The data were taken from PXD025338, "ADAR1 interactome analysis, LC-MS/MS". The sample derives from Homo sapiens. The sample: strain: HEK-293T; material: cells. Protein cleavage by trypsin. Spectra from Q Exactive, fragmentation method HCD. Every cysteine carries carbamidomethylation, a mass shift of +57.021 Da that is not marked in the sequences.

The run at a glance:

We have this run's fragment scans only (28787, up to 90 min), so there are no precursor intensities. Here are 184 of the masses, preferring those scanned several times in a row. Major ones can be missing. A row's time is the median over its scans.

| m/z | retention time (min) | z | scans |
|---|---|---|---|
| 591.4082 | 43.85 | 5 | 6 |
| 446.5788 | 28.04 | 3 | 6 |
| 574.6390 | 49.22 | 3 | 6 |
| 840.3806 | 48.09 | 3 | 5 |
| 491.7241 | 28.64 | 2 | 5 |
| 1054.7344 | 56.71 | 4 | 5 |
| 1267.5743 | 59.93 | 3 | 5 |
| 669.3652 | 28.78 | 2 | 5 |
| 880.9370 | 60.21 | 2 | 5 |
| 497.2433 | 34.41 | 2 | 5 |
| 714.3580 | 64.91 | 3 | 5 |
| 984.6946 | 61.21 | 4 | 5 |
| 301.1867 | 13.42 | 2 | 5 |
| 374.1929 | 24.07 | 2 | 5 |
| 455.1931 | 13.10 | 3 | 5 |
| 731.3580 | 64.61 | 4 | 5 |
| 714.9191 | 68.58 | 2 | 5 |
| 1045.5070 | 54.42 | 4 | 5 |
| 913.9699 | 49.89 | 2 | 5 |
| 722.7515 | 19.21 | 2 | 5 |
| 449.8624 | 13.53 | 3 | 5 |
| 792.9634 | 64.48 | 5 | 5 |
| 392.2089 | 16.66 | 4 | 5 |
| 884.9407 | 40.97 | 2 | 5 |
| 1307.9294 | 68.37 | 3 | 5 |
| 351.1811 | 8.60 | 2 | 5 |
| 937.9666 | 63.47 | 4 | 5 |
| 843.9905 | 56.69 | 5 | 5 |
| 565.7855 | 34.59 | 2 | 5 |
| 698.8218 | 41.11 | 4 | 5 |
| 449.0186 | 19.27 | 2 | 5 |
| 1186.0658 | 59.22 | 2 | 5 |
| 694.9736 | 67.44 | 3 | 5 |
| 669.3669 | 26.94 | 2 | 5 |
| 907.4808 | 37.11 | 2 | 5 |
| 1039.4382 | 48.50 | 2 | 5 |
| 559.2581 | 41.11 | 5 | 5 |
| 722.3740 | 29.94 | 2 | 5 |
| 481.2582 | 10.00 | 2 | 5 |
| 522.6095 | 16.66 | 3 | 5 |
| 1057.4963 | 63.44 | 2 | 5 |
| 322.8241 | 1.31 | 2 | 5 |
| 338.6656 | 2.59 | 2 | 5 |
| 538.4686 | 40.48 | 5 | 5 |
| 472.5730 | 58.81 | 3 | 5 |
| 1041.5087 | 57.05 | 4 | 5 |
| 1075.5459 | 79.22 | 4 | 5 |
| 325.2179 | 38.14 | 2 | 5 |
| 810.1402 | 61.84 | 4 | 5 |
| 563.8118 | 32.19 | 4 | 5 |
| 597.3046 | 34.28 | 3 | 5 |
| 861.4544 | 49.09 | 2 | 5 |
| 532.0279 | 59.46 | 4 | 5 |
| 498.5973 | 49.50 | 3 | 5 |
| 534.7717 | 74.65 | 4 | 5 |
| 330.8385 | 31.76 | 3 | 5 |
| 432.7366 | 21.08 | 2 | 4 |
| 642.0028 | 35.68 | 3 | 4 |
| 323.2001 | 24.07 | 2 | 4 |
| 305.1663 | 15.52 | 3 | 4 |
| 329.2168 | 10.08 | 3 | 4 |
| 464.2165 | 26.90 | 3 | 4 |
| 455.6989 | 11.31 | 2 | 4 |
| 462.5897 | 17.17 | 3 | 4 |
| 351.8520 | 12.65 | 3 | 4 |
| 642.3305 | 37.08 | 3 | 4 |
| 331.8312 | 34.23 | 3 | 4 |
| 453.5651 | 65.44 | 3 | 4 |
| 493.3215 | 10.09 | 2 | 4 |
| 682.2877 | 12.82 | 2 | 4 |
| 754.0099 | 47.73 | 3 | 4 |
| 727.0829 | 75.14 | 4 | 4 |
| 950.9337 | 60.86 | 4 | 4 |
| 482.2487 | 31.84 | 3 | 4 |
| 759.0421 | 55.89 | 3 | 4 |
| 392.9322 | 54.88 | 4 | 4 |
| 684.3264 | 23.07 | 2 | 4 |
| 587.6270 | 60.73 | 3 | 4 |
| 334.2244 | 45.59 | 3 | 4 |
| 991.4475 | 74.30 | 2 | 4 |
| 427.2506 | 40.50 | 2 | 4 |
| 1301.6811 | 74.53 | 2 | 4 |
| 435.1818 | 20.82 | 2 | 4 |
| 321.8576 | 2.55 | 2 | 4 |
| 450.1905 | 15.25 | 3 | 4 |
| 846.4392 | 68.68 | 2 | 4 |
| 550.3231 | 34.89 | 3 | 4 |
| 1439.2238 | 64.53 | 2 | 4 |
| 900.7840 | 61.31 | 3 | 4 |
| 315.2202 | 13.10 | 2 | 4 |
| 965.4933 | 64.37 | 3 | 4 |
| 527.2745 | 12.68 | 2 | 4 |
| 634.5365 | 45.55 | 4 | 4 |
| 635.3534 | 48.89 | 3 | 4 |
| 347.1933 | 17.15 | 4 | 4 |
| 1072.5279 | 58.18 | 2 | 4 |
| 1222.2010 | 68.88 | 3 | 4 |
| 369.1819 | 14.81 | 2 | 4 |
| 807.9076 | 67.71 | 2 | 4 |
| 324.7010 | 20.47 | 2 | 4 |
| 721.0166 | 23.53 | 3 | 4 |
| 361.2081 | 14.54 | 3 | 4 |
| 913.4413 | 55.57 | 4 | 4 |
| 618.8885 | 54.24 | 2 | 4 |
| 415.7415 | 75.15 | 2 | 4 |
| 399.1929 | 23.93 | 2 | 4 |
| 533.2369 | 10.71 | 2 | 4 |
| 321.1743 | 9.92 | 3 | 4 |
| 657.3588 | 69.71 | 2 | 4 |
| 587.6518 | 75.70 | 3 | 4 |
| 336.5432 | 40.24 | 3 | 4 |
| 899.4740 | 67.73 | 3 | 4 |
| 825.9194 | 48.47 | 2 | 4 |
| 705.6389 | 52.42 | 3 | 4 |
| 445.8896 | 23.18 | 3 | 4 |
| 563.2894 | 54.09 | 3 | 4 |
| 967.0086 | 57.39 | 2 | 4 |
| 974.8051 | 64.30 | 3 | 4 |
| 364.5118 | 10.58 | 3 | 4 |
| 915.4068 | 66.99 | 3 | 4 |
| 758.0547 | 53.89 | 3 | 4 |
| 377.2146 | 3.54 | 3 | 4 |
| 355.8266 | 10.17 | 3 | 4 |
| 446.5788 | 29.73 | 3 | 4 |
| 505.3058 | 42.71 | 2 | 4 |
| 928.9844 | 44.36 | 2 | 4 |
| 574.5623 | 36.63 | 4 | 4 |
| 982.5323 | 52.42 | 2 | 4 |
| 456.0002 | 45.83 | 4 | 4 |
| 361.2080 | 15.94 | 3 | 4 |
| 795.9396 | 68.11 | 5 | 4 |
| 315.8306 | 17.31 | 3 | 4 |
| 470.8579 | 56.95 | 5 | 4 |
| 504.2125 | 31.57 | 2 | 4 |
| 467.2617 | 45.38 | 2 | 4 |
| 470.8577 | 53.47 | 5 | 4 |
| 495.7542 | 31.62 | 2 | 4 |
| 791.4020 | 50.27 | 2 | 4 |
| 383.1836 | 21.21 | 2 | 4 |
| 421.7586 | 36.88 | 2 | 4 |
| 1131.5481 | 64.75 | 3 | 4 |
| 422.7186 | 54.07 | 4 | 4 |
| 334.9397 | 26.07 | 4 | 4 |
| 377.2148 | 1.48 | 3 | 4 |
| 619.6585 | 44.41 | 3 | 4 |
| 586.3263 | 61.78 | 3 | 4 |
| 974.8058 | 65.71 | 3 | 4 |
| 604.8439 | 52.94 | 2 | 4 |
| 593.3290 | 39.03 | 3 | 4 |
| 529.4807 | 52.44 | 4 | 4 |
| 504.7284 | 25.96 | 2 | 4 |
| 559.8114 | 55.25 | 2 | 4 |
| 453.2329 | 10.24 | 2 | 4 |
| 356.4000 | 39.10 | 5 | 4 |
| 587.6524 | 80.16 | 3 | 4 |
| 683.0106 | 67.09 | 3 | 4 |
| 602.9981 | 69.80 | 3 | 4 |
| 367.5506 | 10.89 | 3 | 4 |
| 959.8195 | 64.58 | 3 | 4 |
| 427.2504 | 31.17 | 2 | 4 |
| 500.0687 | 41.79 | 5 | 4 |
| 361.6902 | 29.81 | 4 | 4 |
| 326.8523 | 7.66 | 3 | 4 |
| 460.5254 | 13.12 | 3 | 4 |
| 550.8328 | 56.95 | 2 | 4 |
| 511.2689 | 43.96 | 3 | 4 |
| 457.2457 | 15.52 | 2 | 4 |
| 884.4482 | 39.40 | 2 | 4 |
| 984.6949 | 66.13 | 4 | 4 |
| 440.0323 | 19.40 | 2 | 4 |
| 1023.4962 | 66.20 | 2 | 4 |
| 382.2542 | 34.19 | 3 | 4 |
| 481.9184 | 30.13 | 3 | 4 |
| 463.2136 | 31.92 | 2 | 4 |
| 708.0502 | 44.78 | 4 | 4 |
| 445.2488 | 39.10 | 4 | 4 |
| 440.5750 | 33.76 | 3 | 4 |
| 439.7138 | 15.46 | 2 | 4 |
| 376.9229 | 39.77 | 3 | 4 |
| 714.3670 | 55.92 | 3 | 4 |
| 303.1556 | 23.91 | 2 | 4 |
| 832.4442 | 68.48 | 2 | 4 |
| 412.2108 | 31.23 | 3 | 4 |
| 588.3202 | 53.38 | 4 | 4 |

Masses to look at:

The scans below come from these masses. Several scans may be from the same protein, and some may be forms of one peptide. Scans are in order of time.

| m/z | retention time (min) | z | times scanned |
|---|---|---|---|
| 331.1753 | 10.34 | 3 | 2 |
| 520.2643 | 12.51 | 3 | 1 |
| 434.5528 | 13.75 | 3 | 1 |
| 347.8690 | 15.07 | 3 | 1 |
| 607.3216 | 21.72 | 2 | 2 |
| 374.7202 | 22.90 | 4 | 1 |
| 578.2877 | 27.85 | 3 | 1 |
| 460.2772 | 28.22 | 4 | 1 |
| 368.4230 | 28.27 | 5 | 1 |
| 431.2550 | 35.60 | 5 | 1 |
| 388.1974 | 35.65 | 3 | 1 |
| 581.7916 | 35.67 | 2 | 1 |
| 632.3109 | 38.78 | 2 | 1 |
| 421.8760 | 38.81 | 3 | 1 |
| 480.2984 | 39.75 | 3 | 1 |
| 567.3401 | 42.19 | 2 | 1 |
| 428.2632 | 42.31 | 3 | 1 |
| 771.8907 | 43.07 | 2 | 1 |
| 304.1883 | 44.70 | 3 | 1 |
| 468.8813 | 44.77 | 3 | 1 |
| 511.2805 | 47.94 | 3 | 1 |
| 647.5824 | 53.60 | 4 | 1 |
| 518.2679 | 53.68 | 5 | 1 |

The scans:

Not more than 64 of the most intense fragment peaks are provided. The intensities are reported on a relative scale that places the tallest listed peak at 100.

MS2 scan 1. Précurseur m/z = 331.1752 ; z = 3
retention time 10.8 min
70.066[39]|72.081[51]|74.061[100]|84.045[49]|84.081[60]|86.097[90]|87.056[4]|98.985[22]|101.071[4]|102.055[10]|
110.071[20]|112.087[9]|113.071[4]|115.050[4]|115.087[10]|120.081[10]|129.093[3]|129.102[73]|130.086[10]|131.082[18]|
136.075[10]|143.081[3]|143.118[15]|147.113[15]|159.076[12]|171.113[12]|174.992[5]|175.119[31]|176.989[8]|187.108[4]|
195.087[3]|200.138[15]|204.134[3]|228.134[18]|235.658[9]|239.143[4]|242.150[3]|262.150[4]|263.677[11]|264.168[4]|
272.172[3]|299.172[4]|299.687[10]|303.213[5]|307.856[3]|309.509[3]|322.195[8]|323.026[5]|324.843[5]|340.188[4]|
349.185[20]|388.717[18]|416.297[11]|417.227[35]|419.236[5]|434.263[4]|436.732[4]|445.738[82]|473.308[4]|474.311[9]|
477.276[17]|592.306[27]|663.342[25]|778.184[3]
Candidates:
1) TGGLADKSSR - 90%
From: Kinesin-like protein KIF11 (KIF11, P52732)
Ion assignments:
mz,ion
175.119,y1
262.150,y2
349.185,y3
477.276,y4
239.143,y4++
592.306,y5
663.342,y6
388.717,y7++
417.227,y8++
445.738,y9++
159.076,b2
436.732,y9-H2O++
74.061,a1
131.082,a2
87.056,GG-CO internal
115.050,GG internal
143.118,GL-CO internal
171.113,GL internal
228.134,GGL internal
242.150,GLA internal
299.172,GGLA internal
84.081,immonium K-NH3
86.097,immonium L/I
112.087,immonium R-NH3

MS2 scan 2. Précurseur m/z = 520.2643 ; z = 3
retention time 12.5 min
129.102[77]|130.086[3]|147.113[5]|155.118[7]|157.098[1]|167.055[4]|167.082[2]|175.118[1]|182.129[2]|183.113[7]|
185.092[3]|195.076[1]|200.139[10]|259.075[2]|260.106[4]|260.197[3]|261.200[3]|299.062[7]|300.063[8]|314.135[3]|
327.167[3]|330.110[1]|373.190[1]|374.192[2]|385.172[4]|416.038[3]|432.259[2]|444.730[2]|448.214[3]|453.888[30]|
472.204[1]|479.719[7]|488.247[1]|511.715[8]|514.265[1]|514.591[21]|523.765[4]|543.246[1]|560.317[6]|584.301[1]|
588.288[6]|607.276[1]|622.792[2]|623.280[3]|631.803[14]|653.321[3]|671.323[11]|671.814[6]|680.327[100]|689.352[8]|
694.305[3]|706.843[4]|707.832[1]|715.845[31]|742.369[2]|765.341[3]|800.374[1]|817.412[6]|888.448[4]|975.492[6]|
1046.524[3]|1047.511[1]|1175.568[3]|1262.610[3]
Candidates:
1) KAPSEASAQEQREK - 99%
From: rRNA methyltransferase 3, mitochondrial (MRM3, Q9HC36)
Ion assignments:
mz,ion
147.113,y1
432.259,y3
560.317,y4
689.352,y5
817.412,y6
888.448,y7
444.730,y7++
975.492,y8
488.247,y8++
1046.524,y9
523.765,y9++
1175.568,y10
588.288,y10++
1262.610,y11
631.803,y11++
680.327,y12++
453.888,y12+++
715.845,y13++
200.139,b2
584.301,b6
671.323,b7
742.369,b8
706.843,b13++
129.102,y1-H2O
130.086,y1-NH3
800.374,y6-NH3
622.792,y11-H2O++
623.280,y11-NH3++
671.814,y12-NH3++
182.129,b2-H2O
183.113,b2-NH3
653.321,b7-H2O
327.167,b7-H2O++
514.265,p-H2O+++
514.591,p-NH3+++
157.098,PS-CO internal
167.082,PS-H2O internal
185.092,PS internal
314.135,PSE internal
385.172,APSE internal
472.204,PSEAS internal

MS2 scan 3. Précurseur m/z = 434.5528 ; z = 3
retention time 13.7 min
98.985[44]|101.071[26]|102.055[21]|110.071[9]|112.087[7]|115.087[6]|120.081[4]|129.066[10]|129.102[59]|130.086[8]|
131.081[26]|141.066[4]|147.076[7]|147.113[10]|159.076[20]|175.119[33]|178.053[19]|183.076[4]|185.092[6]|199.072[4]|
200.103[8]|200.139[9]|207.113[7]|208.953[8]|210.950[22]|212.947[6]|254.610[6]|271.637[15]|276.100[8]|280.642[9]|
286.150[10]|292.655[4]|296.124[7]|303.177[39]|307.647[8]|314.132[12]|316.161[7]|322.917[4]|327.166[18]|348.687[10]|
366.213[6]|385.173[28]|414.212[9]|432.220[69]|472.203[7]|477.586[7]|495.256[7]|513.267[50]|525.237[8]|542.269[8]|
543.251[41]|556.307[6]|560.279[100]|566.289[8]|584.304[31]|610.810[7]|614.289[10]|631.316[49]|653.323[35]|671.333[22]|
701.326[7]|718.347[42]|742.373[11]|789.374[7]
Compared with scan 2, the neutral mass is about 257.13 Da lighter. Recurring here: scan 2's b2, b6, b7 and b8. Shifted by that mass: scan 2's y3 to 175.119 (y1 here), y4 to 303.177 (y2 here), y5 to 432.220 (y3 here), y6 to 560.279 (y4 here), y7 to 631.316 (y5 here).
Candidates:
1) KAPSEASAQEQR - 99%
From: rRNA methyltransferase 3, mitochondrial (MRM3, Q9HC36)
Ion assignments:
mz,ion
175.119,y1
303.177,y2
432.220,y3
560.279,y4
280.642,y4++
631.316,y5
316.161,y5++
718.347,y6
200.139,b2
513.267,b5
584.304,b6
292.655,b6++
671.333,b7
742.373,b8
286.150,y2-NH3
414.212,y3-H2O
542.269,y4-H2O
543.251,y4-NH3
271.637,y4-H2O++
614.289,y5-NH3
307.647,y5-NH3++
701.326,y6-NH3
366.213,b4-H2O
495.256,b5-H2O
566.289,b6-H2O
653.323,b7-H2O
327.166,b7-H2O++
556.307,a6
131.081,AS-CO internal
141.066,AS-H2O internal
159.076,AS internal
185.092,PS internal
200.103,AQ internal
296.124,PSE-H2O internal
314.132,PSE internal
385.173,APSE internal
472.203,PSEAS internal
101.071,immonium Q
102.055,immonium E
112.087,immonium R-NH3

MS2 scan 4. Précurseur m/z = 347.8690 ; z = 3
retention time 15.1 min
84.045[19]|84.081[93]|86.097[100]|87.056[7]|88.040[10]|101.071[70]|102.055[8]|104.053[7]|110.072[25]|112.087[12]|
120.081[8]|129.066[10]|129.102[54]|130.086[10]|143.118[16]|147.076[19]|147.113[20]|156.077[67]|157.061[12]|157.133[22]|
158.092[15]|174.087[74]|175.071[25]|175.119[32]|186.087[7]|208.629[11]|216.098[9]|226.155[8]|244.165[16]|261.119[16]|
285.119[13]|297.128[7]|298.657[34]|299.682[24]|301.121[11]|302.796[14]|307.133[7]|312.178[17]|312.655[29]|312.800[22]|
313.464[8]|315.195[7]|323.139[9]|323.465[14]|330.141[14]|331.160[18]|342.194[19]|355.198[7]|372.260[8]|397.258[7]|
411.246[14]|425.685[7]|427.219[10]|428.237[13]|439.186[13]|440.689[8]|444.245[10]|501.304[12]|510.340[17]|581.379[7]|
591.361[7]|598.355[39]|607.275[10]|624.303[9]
Candidates:
1) KSDIPEKPK - 99%
From: Nucleolar transcription factor 1 (UBTF, P17480)
Ion assignments:
mz,ion
147.113,y1
244.165,y2
372.260,y3
501.304,y4
598.355,y5
299.682,y5++
331.160,b3
444.245,b4
129.102,y1-H2O
130.086,y1-NH3
226.155,y2-H2O
427.219,b4-NH3
342.194,p-NH3+++
355.198,PEK internal
84.045,immonium E-H2O
84.081,immonium K-NH3
86.097,immonium L/I
88.040,immonium D
102.055,immonium E

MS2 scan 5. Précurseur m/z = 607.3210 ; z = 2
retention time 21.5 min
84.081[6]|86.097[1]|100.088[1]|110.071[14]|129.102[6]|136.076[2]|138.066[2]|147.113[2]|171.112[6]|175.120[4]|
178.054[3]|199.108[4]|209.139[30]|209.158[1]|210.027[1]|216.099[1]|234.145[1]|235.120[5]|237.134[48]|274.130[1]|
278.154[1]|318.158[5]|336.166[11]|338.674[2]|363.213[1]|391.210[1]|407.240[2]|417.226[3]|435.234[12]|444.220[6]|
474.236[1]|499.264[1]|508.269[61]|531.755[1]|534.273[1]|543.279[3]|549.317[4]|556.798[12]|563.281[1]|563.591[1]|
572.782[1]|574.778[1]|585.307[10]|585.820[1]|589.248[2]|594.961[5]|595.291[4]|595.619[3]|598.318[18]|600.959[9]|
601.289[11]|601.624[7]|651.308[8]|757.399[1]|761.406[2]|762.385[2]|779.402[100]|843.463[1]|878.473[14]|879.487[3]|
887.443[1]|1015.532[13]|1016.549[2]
Candidates:
1) TPHVPYRESK - 99%
From: Kinesin-like protein KIF11 (KIF11, P52732)
Ion assignments:
mz,ion
147.113,y1
234.145,y2
779.402,y6
878.473,y7
1015.532,y8
508.269,y8++
556.798,y9++
199.108,b2
336.166,b3
435.234,b4
534.273,b9++
129.102,y1-H2O
761.406,y6-H2O
762.385,y6-NH3
499.264,y8-H2O++
318.158,b3-H2O
417.226,b4-H2O
171.112,a2
407.240,a4
598.318,p-H2O++
209.139,HV-CO internal
235.120,PH internal
237.134,HV internal
84.081,immonium K-NH3
110.071,immonium H
136.076,immonium Y

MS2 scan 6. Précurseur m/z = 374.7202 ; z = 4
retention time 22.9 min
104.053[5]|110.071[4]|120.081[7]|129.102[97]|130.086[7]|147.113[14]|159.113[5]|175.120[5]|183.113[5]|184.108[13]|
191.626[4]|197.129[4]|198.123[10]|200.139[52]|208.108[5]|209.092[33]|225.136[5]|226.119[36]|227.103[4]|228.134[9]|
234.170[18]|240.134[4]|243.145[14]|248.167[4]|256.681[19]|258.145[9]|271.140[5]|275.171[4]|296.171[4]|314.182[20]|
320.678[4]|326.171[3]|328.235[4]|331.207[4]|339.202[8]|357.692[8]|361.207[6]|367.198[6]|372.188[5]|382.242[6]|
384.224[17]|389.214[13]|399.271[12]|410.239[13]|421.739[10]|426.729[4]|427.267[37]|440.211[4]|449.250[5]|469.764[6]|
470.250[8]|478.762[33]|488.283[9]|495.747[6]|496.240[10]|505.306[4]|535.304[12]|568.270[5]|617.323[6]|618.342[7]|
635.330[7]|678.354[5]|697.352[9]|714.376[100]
Candidates:
1) AKNILNKPEVNQK - 99%
From: Kinesin-like protein KIF11 (KIF11, P52732)
Ion assignments:
mz,ion
147.113,y1
275.171,y2
389.214,y3
488.283,y4
617.323,y5
714.376,y6
357.692,y6++
421.739,y7++
478.762,y8++
535.304,y9++
200.139,b2
314.182,b3
427.267,b4
129.102,y1-H2O
130.086,y1-NH3
258.145,y2-NH3
372.188,y3-NH3
697.352,y6-NH3
470.250,y8-NH3++
183.113,b2-NH3
296.171,b3-H2O
410.239,b4-NH3
399.271,a4
209.092,PE-H2O internal
227.103,PE internal
228.134,NI internal
243.145,KN internal
326.171,PEV internal
440.211,PEVN internal
568.270,PEVNQ internal

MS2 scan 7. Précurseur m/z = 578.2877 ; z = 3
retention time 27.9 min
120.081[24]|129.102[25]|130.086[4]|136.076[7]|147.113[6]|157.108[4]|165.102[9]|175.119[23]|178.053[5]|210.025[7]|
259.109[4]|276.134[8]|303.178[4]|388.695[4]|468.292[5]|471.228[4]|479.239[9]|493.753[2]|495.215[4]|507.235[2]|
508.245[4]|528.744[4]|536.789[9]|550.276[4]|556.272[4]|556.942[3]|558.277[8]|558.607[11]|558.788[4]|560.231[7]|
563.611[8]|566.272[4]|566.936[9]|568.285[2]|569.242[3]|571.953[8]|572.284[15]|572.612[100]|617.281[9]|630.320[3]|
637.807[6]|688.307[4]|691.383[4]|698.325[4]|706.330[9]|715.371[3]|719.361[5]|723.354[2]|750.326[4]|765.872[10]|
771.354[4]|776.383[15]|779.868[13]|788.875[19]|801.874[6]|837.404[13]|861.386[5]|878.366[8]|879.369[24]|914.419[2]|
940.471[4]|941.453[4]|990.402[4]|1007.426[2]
Candidates:
1) RMNTNPSRGPYHFR - 99%
From: Large ribosomal subunit protein uL13 (RPL13A, P40429)
Ion assignments:
mz,ion
175.119,y1
719.361,y5
776.383,y6
388.695,y6++
558.788,y9++
723.354,y12++
788.875,y13++
617.281,b5
479.239,b8++
556.272,b10++
637.807,b11++
706.330,b12++
779.868,b13++
157.108,y1-H2O
550.276,y9-NH3++
771.354,b13-NH3++
572.284,p-H2O+++
572.612,p-NH3+++
120.081,immonium F
136.076,immonium Y

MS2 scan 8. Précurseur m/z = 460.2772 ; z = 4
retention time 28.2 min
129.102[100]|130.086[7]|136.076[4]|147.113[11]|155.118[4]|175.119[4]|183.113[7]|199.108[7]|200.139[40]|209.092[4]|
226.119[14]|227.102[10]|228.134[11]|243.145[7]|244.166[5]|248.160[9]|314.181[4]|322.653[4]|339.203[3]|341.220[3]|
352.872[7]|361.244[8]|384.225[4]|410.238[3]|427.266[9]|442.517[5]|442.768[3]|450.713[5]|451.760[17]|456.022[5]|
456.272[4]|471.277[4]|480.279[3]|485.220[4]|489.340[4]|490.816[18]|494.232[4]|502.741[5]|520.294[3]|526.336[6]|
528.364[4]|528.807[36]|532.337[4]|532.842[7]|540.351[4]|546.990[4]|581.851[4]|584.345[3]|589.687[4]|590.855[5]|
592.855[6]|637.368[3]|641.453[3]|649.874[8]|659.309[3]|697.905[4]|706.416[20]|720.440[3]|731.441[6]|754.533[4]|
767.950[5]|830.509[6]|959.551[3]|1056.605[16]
Compared with scan 6, this peptide measures about 342.23 Da heavier. Shared peaks include that scan's b2, b3, b4 and y1. Shifted by that mass, divided by the ion's charge: scan 6's y3 to 731.441 (y6 here), y4 to 830.509 (y7 here), y5 to 959.551 (y8 here), y6 to 1056.605 (y9 here), y6++ to 528.807 (y9++ here).
Candidates:
1) AKNILNKPEVNQKLTK - 99%
From: Kinesin-like protein KIF11 (KIF11, P52732)
Ion assignments:
mz,ion
147.113,y1
248.160,y2
361.244,y3
489.340,y4
731.441,y6
830.509,y7
959.551,y8
480.279,y8++
1056.605,y9
528.807,y9++
352.872,y9+++
592.855,y10++
649.874,y11++
706.416,y12++
471.277,y12+++
546.990,y14+++
589.687,y15+++
442.517,y15++++
200.139,b2
314.181,b3
427.266,b4
540.351,b5
129.102,y1-H2O
130.086,y1-NH3
520.294,y9-NH3++
584.345,y10-NH3++
697.905,y12-NH3++
183.113,b2-NH3
410.238,b4-NH3
637.368,b6-NH3
456.022,p-NH3++++
199.108,PE-CO internal
209.092,PE-H2O internal
227.102,PE internal
228.134,NI internal
243.145,KN internal
341.220,NIL internal
442.768,y15++++ M+1
456.272,p-NH3++++ M+1

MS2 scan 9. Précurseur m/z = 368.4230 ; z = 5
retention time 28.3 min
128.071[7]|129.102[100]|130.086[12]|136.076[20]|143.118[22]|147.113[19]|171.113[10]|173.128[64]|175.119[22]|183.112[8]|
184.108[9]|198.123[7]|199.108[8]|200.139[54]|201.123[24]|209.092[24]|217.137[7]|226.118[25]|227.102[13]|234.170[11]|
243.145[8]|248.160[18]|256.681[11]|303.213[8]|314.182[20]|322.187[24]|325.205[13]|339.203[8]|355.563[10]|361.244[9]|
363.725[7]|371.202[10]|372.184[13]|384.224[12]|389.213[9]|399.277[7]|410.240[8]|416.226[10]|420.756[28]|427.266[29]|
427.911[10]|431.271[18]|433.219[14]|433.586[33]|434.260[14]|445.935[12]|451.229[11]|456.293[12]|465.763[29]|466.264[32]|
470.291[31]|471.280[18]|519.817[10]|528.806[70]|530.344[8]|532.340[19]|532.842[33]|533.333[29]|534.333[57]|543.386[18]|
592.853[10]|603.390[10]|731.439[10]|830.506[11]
The same neutral mass as scan 8, in a different charge state and at about the same time. Shared peaks include scan 8's y1, y2, y3, y6, y7, y9++, y10++ and y12+++.
Candidates:
1) AKNILNKPEVNQKLTK - 99%
From: Kinesin-like protein KIF11 (KIF11, P52732)
Ion assignments:
mz,ion
147.113,y1
248.160,y2
361.244,y3
731.439,y6
830.506,y7
528.806,y9++
592.853,y10++
433.586,y11+++
471.280,y12+++
200.139,b2
314.182,b3
427.266,b4
129.102,y1-H2O
130.086,y1-NH3
183.112,b2-NH3
410.240,b4-NH3
431.271,b8-H2O++
371.202,NQK internal

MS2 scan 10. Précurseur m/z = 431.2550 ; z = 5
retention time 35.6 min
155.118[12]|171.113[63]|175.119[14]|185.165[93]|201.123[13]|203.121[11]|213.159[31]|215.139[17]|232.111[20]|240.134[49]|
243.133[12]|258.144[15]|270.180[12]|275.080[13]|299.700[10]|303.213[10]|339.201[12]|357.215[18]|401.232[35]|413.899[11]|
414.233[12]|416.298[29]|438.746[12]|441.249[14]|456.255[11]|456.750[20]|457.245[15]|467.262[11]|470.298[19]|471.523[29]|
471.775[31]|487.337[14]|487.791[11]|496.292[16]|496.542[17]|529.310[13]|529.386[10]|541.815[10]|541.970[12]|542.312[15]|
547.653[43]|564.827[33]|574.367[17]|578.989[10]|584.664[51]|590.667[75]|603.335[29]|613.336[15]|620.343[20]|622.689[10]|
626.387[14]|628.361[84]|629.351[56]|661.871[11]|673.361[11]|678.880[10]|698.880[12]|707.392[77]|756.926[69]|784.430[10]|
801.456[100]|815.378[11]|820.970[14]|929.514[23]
Candidates: unknown

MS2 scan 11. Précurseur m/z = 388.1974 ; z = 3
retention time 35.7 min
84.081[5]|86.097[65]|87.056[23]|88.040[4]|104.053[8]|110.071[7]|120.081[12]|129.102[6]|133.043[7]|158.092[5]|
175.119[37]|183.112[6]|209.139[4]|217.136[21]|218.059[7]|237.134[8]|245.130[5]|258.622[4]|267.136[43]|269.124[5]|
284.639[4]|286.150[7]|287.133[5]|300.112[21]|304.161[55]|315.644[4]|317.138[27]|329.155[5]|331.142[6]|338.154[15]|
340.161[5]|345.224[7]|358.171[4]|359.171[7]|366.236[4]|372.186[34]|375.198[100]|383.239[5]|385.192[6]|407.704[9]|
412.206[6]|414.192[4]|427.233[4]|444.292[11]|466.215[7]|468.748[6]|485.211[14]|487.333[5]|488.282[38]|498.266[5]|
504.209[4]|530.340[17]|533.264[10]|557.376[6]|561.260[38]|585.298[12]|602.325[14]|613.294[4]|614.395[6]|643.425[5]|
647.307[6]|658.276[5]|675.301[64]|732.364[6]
Candidates:
1) CRPFNLAER - 99%
From: Kinesin-like protein KIF11 (KIF11, P52732)
Ion assignments:
mz,ion
175.119,y1
304.161,y2
375.198,y3
488.282,y4
602.325,y5
317.138,b2
414.192,b3
561.260,b4
675.301,b5
338.154,b5++
158.092,y1-NH3
286.150,y2-H2O
287.133,y2-NH3
358.171,y3-NH3
585.298,y5-NH3
732.364,y6-NH3
300.112,b2-NH3
658.276,b5-NH3
133.043,a1
533.264,a4
647.307,a5
245.130,PF internal
359.171,PFN internal
86.097,immonium L/I
87.056,immonium N
120.081,immonium F

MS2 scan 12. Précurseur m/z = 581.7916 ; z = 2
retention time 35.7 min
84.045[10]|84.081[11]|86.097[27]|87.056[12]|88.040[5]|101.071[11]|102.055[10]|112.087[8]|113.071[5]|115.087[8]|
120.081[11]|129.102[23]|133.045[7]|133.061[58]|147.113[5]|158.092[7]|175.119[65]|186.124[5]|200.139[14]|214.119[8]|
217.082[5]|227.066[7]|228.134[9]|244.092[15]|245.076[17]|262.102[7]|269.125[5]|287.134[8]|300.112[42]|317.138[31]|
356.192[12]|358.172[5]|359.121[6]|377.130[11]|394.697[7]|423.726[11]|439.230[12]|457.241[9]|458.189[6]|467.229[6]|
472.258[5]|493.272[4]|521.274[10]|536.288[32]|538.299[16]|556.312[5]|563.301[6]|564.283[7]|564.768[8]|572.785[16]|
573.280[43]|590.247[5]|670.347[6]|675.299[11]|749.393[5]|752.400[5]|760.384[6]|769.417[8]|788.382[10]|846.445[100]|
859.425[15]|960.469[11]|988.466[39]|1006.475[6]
Same neutral mass as scan 11, in a different charge state and at about the same time. Shared peaks include scan 11's b2, b5 and y1.
Candidates:
1) CRPFNLAER - 99%
From: Kinesin-like protein KIF11 (KIF11, P52732)
Ion assignments:
mz,ion
175.119,y1
749.393,y6
846.445,y7
423.726,y7++
317.138,b2
675.299,b5
788.382,b6
394.697,b6++
859.425,b7
988.466,b8
158.092,y1-NH3
287.134,y2-NH3
358.172,y3-NH3
300.112,b2-NH3
133.045,a1
960.469,a8
572.785,p-H2O++
573.280,p-NH3++
200.139,NL-CO internal
228.134,NL internal
472.258,PFNL internal
84.045,immonium E-H2O
86.097,immonium L/I
87.056,immonium N
102.055,immonium E
112.087,immonium R-NH3
120.081,immonium F

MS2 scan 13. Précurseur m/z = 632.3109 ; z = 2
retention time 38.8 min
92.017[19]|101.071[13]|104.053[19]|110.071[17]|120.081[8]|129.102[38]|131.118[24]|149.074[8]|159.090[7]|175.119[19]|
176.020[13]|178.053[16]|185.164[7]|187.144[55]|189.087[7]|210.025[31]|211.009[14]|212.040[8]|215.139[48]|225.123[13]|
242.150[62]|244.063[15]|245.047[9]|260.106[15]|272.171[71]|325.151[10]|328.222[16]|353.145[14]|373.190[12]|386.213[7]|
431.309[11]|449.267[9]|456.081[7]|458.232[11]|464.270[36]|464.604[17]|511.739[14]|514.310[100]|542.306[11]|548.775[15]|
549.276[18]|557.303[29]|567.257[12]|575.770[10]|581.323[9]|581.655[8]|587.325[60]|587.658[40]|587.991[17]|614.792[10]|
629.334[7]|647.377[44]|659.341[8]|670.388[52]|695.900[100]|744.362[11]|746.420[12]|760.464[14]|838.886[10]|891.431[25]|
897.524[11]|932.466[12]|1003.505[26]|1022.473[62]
Candidates:
1) LQMFDDPRNK - 99%
From: Kinesin-like protein KIF11 (KIF11, P52732)
Ion assignments:
mz,ion
514.310,y4
629.334,y5
744.362,y6
891.431,y7
1022.473,y8
511.739,y8++
575.770,y9++
242.150,b2
373.190,b3
129.102,y1-H2O
567.257,y9-NH3++
225.123,b2-NH3
101.071,immonium Q
104.053,immonium M
120.081,immonium F

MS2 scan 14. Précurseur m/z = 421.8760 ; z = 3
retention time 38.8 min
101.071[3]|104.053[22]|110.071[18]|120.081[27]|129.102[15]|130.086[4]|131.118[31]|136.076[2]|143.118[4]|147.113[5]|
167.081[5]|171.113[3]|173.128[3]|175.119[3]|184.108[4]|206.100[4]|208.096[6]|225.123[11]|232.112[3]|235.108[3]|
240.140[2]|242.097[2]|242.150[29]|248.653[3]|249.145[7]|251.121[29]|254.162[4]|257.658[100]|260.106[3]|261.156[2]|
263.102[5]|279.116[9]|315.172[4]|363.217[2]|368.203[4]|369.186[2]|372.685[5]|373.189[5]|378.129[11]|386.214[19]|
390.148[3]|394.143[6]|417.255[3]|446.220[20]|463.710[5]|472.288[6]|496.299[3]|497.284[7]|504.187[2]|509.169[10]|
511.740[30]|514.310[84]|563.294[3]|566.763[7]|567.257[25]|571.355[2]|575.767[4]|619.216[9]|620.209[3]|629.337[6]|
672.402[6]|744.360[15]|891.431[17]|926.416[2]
Same neutral mass as scan 13, at another charge and at about the same time. Shared peaks include that scan's b2, b3, y4, y5, y6, y7, y8++ and y9++.
Candidates:
1) LQMFDDPRNK - 99%
From: Kinesin-like protein KIF11 (KIF11, P52732)
Ion assignments:
mz,ion
147.113,y1
261.156,y2
417.255,y3
514.310,y4
257.658,y4++
629.337,y5
315.172,y5++
744.360,y6
372.685,y6++
891.431,y7
446.220,y7++
511.740,y8++
575.767,y9++
242.150,b2
373.189,b3
129.102,y1-H2O
130.086,y1-NH3
496.299,y4-H2O
497.284,y4-NH3
249.145,y4-NH3++
566.763,y9-H2O++
567.257,y9-NH3++
225.123,b2-NH3
232.112,QM-CO internal
235.108,FD-CO internal
251.121,MF-CO internal
254.162,PR internal
260.106,QM internal
263.102,FD internal
279.116,MF internal
368.203,PRN internal
369.186,DPR internal
378.129,FDD internal
394.143,MFD internal
509.169,MFDD internal
101.071,immonium Q
104.053,immonium M
120.081,immonium F

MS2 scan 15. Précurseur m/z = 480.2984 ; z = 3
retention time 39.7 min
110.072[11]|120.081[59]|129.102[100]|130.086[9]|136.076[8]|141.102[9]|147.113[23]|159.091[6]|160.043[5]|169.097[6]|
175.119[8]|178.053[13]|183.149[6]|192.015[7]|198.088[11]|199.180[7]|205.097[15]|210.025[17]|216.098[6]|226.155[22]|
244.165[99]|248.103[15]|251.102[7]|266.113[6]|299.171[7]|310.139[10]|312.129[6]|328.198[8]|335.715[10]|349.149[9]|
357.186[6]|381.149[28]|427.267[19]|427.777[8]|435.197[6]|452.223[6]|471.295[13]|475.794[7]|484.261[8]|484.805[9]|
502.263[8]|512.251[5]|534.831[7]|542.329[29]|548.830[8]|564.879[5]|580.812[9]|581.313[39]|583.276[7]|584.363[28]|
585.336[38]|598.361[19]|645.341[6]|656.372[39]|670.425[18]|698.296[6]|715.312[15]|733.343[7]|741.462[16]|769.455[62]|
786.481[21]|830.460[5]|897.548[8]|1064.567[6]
Candidates:
1) RLISDALKAGAVPK - 99%
From: rRNA methyltransferase 3, mitochondrial (MRM3, Q9HC36)
Ion assignments:
mz,ion
147.113,y1
244.165,y2
471.295,y5
542.329,y6
670.425,y7
335.715,y7++
427.777,y9++
585.336,b5
656.372,b6
769.455,b7
897.548,b8
548.830,b11++
598.361,b12++
129.102,y1-H2O
130.086,y1-NH3
226.155,y2-H2O
475.794,b9-H2O++
741.462,a7
299.171,AGAV internal
328.198,KAGA internal

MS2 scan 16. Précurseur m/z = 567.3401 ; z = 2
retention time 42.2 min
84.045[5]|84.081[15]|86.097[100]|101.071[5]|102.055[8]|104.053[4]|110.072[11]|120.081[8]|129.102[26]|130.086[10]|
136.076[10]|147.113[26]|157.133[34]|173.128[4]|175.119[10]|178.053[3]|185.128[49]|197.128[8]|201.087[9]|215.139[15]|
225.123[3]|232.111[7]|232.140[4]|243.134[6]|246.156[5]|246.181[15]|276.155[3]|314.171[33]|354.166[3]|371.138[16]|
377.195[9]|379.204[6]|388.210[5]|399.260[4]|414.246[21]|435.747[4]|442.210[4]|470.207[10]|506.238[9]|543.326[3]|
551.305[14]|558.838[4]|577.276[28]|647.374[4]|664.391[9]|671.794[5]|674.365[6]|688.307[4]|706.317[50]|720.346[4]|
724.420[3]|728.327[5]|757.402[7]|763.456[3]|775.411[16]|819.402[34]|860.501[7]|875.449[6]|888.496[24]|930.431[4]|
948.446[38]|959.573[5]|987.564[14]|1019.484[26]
Candidates:
1) RLSSVMTIVK - 98%
From: rRNA methyltransferase 3, mitochondrial (MRM3, Q9HC36)
Ion assignments:
mz,ion
147.113,y1
246.181,y2
543.326,b5
674.365,b6
775.411,b7
388.210,b7++
888.496,b8
987.564,b9
129.102,y1-H2O
130.086,y1-NH3
757.402,b7-H2O
379.204,b7-H2O++
435.747,b8-H2O++
860.501,a8
959.573,a9
84.081,immonium K-NH3
86.097,immonium L/I
104.053,immonium M
Likely interfering peptide: IAEIEAEMAR, 2+, precursor 566.79. Ions: y1 175.119, b2 185.128, y2 246.156, b3 314.171, y3 377.195, y4 506.238, y5 577.276, y6 706.317, y7 819.402, y8 948.446, y9 1019.484

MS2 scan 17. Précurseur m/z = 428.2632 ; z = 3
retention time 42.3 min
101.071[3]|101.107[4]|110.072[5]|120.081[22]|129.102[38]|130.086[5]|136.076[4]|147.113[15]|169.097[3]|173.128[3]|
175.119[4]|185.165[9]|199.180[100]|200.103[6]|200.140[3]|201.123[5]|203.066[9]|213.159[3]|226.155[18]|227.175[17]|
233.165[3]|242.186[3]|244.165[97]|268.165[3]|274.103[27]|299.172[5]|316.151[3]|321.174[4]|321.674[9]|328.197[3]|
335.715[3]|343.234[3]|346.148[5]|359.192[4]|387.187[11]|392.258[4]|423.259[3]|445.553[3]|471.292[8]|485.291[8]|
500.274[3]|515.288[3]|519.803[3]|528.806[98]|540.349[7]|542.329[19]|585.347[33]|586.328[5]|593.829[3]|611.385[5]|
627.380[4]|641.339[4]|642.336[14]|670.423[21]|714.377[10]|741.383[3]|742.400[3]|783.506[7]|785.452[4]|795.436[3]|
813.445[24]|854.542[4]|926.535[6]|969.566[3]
Compared with scan 15, the neutral mass is about 156.11 Da lighter. Shared peaks include that scan's y1, y2, y5, y6, y7 and y7++. Shifted by that mass: that scan's b6 to 500.274 (b5 here).
Candidates:
1) LISDALKAGAVPK - 99%
From: rRNA methyltransferase 3, mitochondrial (MRM3, Q9HC36)
Ion assignments:
mz,ion
147.113,y1
244.165,y2
343.234,y3
471.292,y5
542.329,y6
670.423,y7
335.715,y7++
783.506,y8
392.258,y8++
854.542,y9
969.566,y10
485.291,y10++
528.806,y11++
585.347,y12++
227.175,b2
500.274,b5
129.102,y1-H2O
130.086,y1-NH3
226.155,y2-H2O
519.803,y11-H2O++
199.180,a2
173.128,IS-CO internal
200.103,AGA internal
200.140,KA internal
201.123,IS internal
203.066,SD internal
242.186,LK internal
268.165,AVP internal
274.103,SDA internal
299.172,AGAV internal
316.151,ISD internal
328.197,KAGA internal
387.187,ISDA internal
101.107,immonium K

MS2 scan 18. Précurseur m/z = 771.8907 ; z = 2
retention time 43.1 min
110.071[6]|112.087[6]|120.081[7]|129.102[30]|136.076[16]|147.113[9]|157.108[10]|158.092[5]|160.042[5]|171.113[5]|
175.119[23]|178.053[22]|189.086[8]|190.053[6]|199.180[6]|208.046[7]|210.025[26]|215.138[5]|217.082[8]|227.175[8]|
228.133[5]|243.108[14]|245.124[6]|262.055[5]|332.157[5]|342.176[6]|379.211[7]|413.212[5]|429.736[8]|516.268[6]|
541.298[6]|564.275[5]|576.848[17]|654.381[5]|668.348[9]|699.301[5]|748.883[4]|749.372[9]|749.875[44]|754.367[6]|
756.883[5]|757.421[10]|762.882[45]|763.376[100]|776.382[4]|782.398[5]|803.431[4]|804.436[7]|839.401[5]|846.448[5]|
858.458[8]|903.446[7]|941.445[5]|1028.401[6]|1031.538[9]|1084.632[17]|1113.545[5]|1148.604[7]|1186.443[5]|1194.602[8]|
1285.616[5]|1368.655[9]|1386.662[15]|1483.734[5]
Candidates:
1) RTTAATLMNAYSSR - 99%
From: Kinesin-like protein KIF11 (KIF11, P52732)
Ion assignments:
mz,ion
175.119,y1
941.445,y8
1113.545,y10
1285.616,y12
1386.662,y13
846.448,b8
1031.538,b10
516.268,b10++
1194.602,b11
1368.655,b13
157.108,y1-H2O
158.092,y1-NH3
245.124,y2-NH3
332.157,y3-NH3
342.176,b3-NH3
413.212,b4-NH3
762.882,p-H2O++
763.376,p-NH3++
112.087,immonium R-NH3
136.076,immonium Y

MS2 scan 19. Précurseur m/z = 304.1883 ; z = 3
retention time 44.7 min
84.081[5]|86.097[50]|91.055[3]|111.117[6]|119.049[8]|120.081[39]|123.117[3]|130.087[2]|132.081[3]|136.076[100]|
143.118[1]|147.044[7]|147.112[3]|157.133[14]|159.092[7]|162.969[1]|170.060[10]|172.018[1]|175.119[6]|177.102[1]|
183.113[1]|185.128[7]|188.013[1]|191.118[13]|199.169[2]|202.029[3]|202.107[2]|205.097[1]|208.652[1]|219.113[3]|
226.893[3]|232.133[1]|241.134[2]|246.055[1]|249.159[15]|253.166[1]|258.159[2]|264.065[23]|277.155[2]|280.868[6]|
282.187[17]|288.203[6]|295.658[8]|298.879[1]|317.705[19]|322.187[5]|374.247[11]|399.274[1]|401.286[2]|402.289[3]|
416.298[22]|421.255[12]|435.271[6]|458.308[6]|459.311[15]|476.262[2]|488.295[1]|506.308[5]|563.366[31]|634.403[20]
Candidates:
1) YLAFLRK - 99%
From: Large ribosomal subunit protein uL13 (RPL13A, P40429)
Ion assignments:
mz,ion
147.112,y1
416.298,y3
208.652,y3++
563.366,y4
282.187,y4++
634.403,y5
317.705,y5++
374.247,y6++
277.155,b2
130.087,y1-NH3
399.274,y3-NH3
249.159,a2
157.133,LA-CO internal
185.128,LA internal
191.118,AF-CO internal
219.113,AF internal
488.295,AFLR internal
84.081,immonium K-NH3
86.097,immonium L/I
120.081,immonium F
136.076,immonium Y

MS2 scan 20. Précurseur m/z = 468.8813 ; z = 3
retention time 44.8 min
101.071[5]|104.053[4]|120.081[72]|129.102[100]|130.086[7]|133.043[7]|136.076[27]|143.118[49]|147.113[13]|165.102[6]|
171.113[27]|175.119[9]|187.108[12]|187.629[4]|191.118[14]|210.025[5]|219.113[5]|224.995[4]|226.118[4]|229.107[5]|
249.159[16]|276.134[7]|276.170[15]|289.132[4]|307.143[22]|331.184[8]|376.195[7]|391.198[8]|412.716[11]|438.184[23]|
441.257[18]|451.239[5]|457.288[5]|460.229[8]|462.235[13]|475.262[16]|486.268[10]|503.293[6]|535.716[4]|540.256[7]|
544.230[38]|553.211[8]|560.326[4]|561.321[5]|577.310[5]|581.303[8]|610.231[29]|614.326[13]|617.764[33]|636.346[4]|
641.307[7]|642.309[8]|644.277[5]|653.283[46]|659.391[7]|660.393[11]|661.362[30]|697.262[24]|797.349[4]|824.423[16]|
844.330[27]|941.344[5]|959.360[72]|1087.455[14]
Candidates:
1) VAFKDFSGDMCK - 99%
From: Nucleolar transcription factor 1 (UBTF, P17480)
Ion assignments:
mz,ion
147.113,y1
307.143,y2
438.184,y3
553.211,y4
610.231,y5
697.262,y6
844.330,y7
959.360,y8
1087.455,y9
544.230,y9++
617.764,y10++
653.283,y11++
171.113,b2
129.102,y1-H2O
130.086,y1-NH3
289.132,y2-H2O
941.344,y8-H2O
535.716,y9-NH3++
644.277,y11-H2O++
143.118,a2
191.118,AF-CO internal
219.113,AF internal
276.170,FK internal
391.198,FKD internal
462.235,AFKD internal
104.053,immonium M
120.081,immonium F
133.043,immonium C(cam)

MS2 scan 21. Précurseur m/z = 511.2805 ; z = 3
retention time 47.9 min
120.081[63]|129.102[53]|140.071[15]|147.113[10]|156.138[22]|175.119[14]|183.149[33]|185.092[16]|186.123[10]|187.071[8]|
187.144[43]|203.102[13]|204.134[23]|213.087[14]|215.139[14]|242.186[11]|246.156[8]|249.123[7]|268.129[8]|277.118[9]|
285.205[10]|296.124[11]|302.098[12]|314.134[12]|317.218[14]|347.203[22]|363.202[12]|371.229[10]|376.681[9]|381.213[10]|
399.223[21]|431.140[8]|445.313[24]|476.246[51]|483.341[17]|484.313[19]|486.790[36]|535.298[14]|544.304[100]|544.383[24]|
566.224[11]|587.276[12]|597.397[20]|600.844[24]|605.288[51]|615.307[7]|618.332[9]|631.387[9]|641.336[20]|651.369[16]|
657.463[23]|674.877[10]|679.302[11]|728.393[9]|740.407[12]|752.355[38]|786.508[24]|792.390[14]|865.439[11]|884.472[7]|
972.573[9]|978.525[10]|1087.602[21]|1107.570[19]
Candidates:
1) ETTIDGEELVKIGK - 99%
From: Kinesin-like protein KIF11 (KIF11, P52732)
Ion assignments:
mz,ion
147.113,y1
204.134,y2
317.218,y3
445.313,y4
544.383,y5
657.463,y6
786.508,y7
972.573,y9
486.790,y9++
1087.602,y10
544.304,y10++
600.844,y11++
651.369,y12++
129.102,y1-H2O
186.123,y2-H2O
535.298,y10-H2O++
213.087,b2-H2O
314.134,b3-H2O
203.102,a2
302.098,DGE internal
431.140,DGEE internal

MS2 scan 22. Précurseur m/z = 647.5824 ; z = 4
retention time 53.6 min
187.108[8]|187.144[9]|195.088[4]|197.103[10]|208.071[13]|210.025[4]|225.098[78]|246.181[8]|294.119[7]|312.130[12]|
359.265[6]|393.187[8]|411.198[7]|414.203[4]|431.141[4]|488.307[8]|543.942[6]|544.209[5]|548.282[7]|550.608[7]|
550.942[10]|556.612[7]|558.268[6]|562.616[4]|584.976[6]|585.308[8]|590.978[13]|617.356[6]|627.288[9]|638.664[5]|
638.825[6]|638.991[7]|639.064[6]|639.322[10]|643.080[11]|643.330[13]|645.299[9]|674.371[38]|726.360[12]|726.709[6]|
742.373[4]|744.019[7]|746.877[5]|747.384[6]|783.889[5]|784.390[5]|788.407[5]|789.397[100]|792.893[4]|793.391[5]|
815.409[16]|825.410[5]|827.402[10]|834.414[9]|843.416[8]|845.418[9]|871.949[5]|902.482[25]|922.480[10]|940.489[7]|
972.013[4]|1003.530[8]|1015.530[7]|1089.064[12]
Candidates:
1) SHSVFSVTIHMKETTIDGEELVK - 99%
From: Kinesin-like protein KIF11 (KIF11, P52732)
Ion assignments:
mz,ion
246.181,y2
359.265,y3
488.307,y4
617.356,y5
674.371,y6
789.397,y7
902.482,y8
1003.530,y9
746.877,y13++
815.409,y14++
543.942,y14+++
871.949,y15++
922.480,y16++
972.013,y17++
1015.530,y18++
1089.064,y19++
788.407,y21+++
225.098,b2
312.130,b3
411.198,b4
558.268,b5
645.299,b6
845.418,b8
548.282,b10++
742.373,b13++
792.893,b14++
843.416,b15++
562.616,b15+++
294.119,b3-H2O
393.187,b4-H2O
627.288,b6-H2O
726.360,b7-H2O
827.402,b8-H2O
414.203,b8-H2O++
940.489,b9-H2O
783.889,b14-H2O++
784.390,b14-NH3++
834.414,b15-H2O++
197.103,a2
643.080,p-H2O++++
643.330,p-NH3++++
187.108,SV internal
431.141,DGEE internal
747.384,y13++ M+1
793.391,b14++ M+1

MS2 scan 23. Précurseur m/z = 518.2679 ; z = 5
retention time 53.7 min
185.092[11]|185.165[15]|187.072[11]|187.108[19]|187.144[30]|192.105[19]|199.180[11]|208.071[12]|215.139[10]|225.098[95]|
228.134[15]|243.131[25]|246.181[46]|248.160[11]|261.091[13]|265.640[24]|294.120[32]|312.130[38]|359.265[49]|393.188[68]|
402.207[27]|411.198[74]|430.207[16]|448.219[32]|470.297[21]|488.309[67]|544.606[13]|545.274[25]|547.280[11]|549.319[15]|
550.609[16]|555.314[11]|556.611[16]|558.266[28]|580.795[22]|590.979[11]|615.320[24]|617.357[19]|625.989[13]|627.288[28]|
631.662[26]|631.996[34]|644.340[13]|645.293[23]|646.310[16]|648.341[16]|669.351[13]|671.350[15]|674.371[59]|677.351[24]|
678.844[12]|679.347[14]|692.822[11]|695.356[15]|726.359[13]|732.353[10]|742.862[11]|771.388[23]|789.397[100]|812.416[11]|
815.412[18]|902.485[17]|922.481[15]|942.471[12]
The same neutral mass as scan 22, at another charge and at about the same time. Recurring here: scan 22's y2, y3, y4, y6, y7, y8, y14++ and y16++.
Candidates:
1) SHSVFSVTIHMKETTIDGEELVK - 99%
From: Kinesin-like protein KIF11 (KIF11, P52732)
Ion assignments:
mz,ion
246.181,y2
359.265,y3
488.309,y4
674.371,y6
789.397,y7
902.485,y8
815.412,y14++
922.481,y16++
615.320,y16+++
648.341,y17+++
677.351,y18+++
225.098,b2
312.130,b3
411.198,b4
558.266,b5
645.293,b6
470.297,y4-H2O
771.388,y7-H2O
294.120,b3-H2O
393.188,b4-H2O
627.288,b6-H2O
726.359,b7-H2O
187.072,GE internal
187.108,SV internal
187.144,TI-CO internal
215.139,TI internal

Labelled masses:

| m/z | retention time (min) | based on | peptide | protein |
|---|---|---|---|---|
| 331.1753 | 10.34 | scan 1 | TGGLADKSSR | KIF11 |
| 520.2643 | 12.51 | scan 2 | KAPSEASAQEQREK | MRM3 |
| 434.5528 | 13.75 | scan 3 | KAPSEASAQEQR | MRM3 |
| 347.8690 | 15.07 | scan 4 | KSDIPEKPK | UBTF |
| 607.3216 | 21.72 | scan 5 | TPHVPYRESK | KIF11 |
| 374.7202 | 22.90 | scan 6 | AKNILNKPEVNQK | KIF11 |
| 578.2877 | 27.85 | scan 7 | RMNTNPSRGPYHFR | RPL13A |
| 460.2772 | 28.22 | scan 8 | AKNILNKPEVNQKLTK | KIF11 |
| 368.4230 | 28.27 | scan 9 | AKNILNKPEVNQKLTK | KIF11 |
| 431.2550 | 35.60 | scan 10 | unassigned | - |
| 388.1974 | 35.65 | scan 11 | CRPFNLAER | KIF11 |
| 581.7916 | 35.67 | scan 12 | CRPFNLAER | KIF11 |
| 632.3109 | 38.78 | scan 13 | LQMFDDPRNK | KIF11 |
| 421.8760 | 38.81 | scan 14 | LQMFDDPRNK | KIF11 |
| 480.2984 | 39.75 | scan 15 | RLISDALKAGAVPK | MRM3 |
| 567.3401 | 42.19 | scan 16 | RLSSVMTIVK | MRM3 |
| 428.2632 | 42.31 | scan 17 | LISDALKAGAVPK | MRM3 |
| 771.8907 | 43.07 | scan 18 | RTTAATLMNAYSSR | KIF11 |
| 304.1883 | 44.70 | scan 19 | YLAFLRK | RPL13A |
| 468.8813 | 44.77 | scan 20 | VAFKDFSGDMCK | UBTF |
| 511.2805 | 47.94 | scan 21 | ETTIDGEELVKIGK | KIF11 |
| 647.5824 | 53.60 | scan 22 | SHSVFSVTIHMKETTIDGEELVK | KIF11 |
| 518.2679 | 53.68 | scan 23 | SHSVFSVTIHMKETTIDGEELVK | KIF11 |

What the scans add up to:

- Scans 1, 5, 6, 8, 9, 11, 12, 13, 14, 18, 21, 22 and 23: 9 peptides of Kinesin-like protein KIF11 (KIF11, P52732). These scans cover residues 25-33, 54-63, 182-191, 221-260, 306-315 and 356-371 of its 1056 residues.
- Scans 2, 3, 15, 16 and 17: 5 peptides of rRNA methyltransferase 3, mitochondrial (MRM3, Q9HC36). These scans cover residues 60-73, 103-112 and 129-142 of its 420 residues.
- Scans 4 and 20: 2 peptides of Nucleolar transcription factor 1 (UBTF, P17480). These scans cover residues 58-69 and 192-200 of its 764 residues.
- Scans 7 and 19: 2 peptides of Large ribosomal subunit protein uL13 (RPL13A, P40429). These scans cover residues 54-74 of its 203 residues.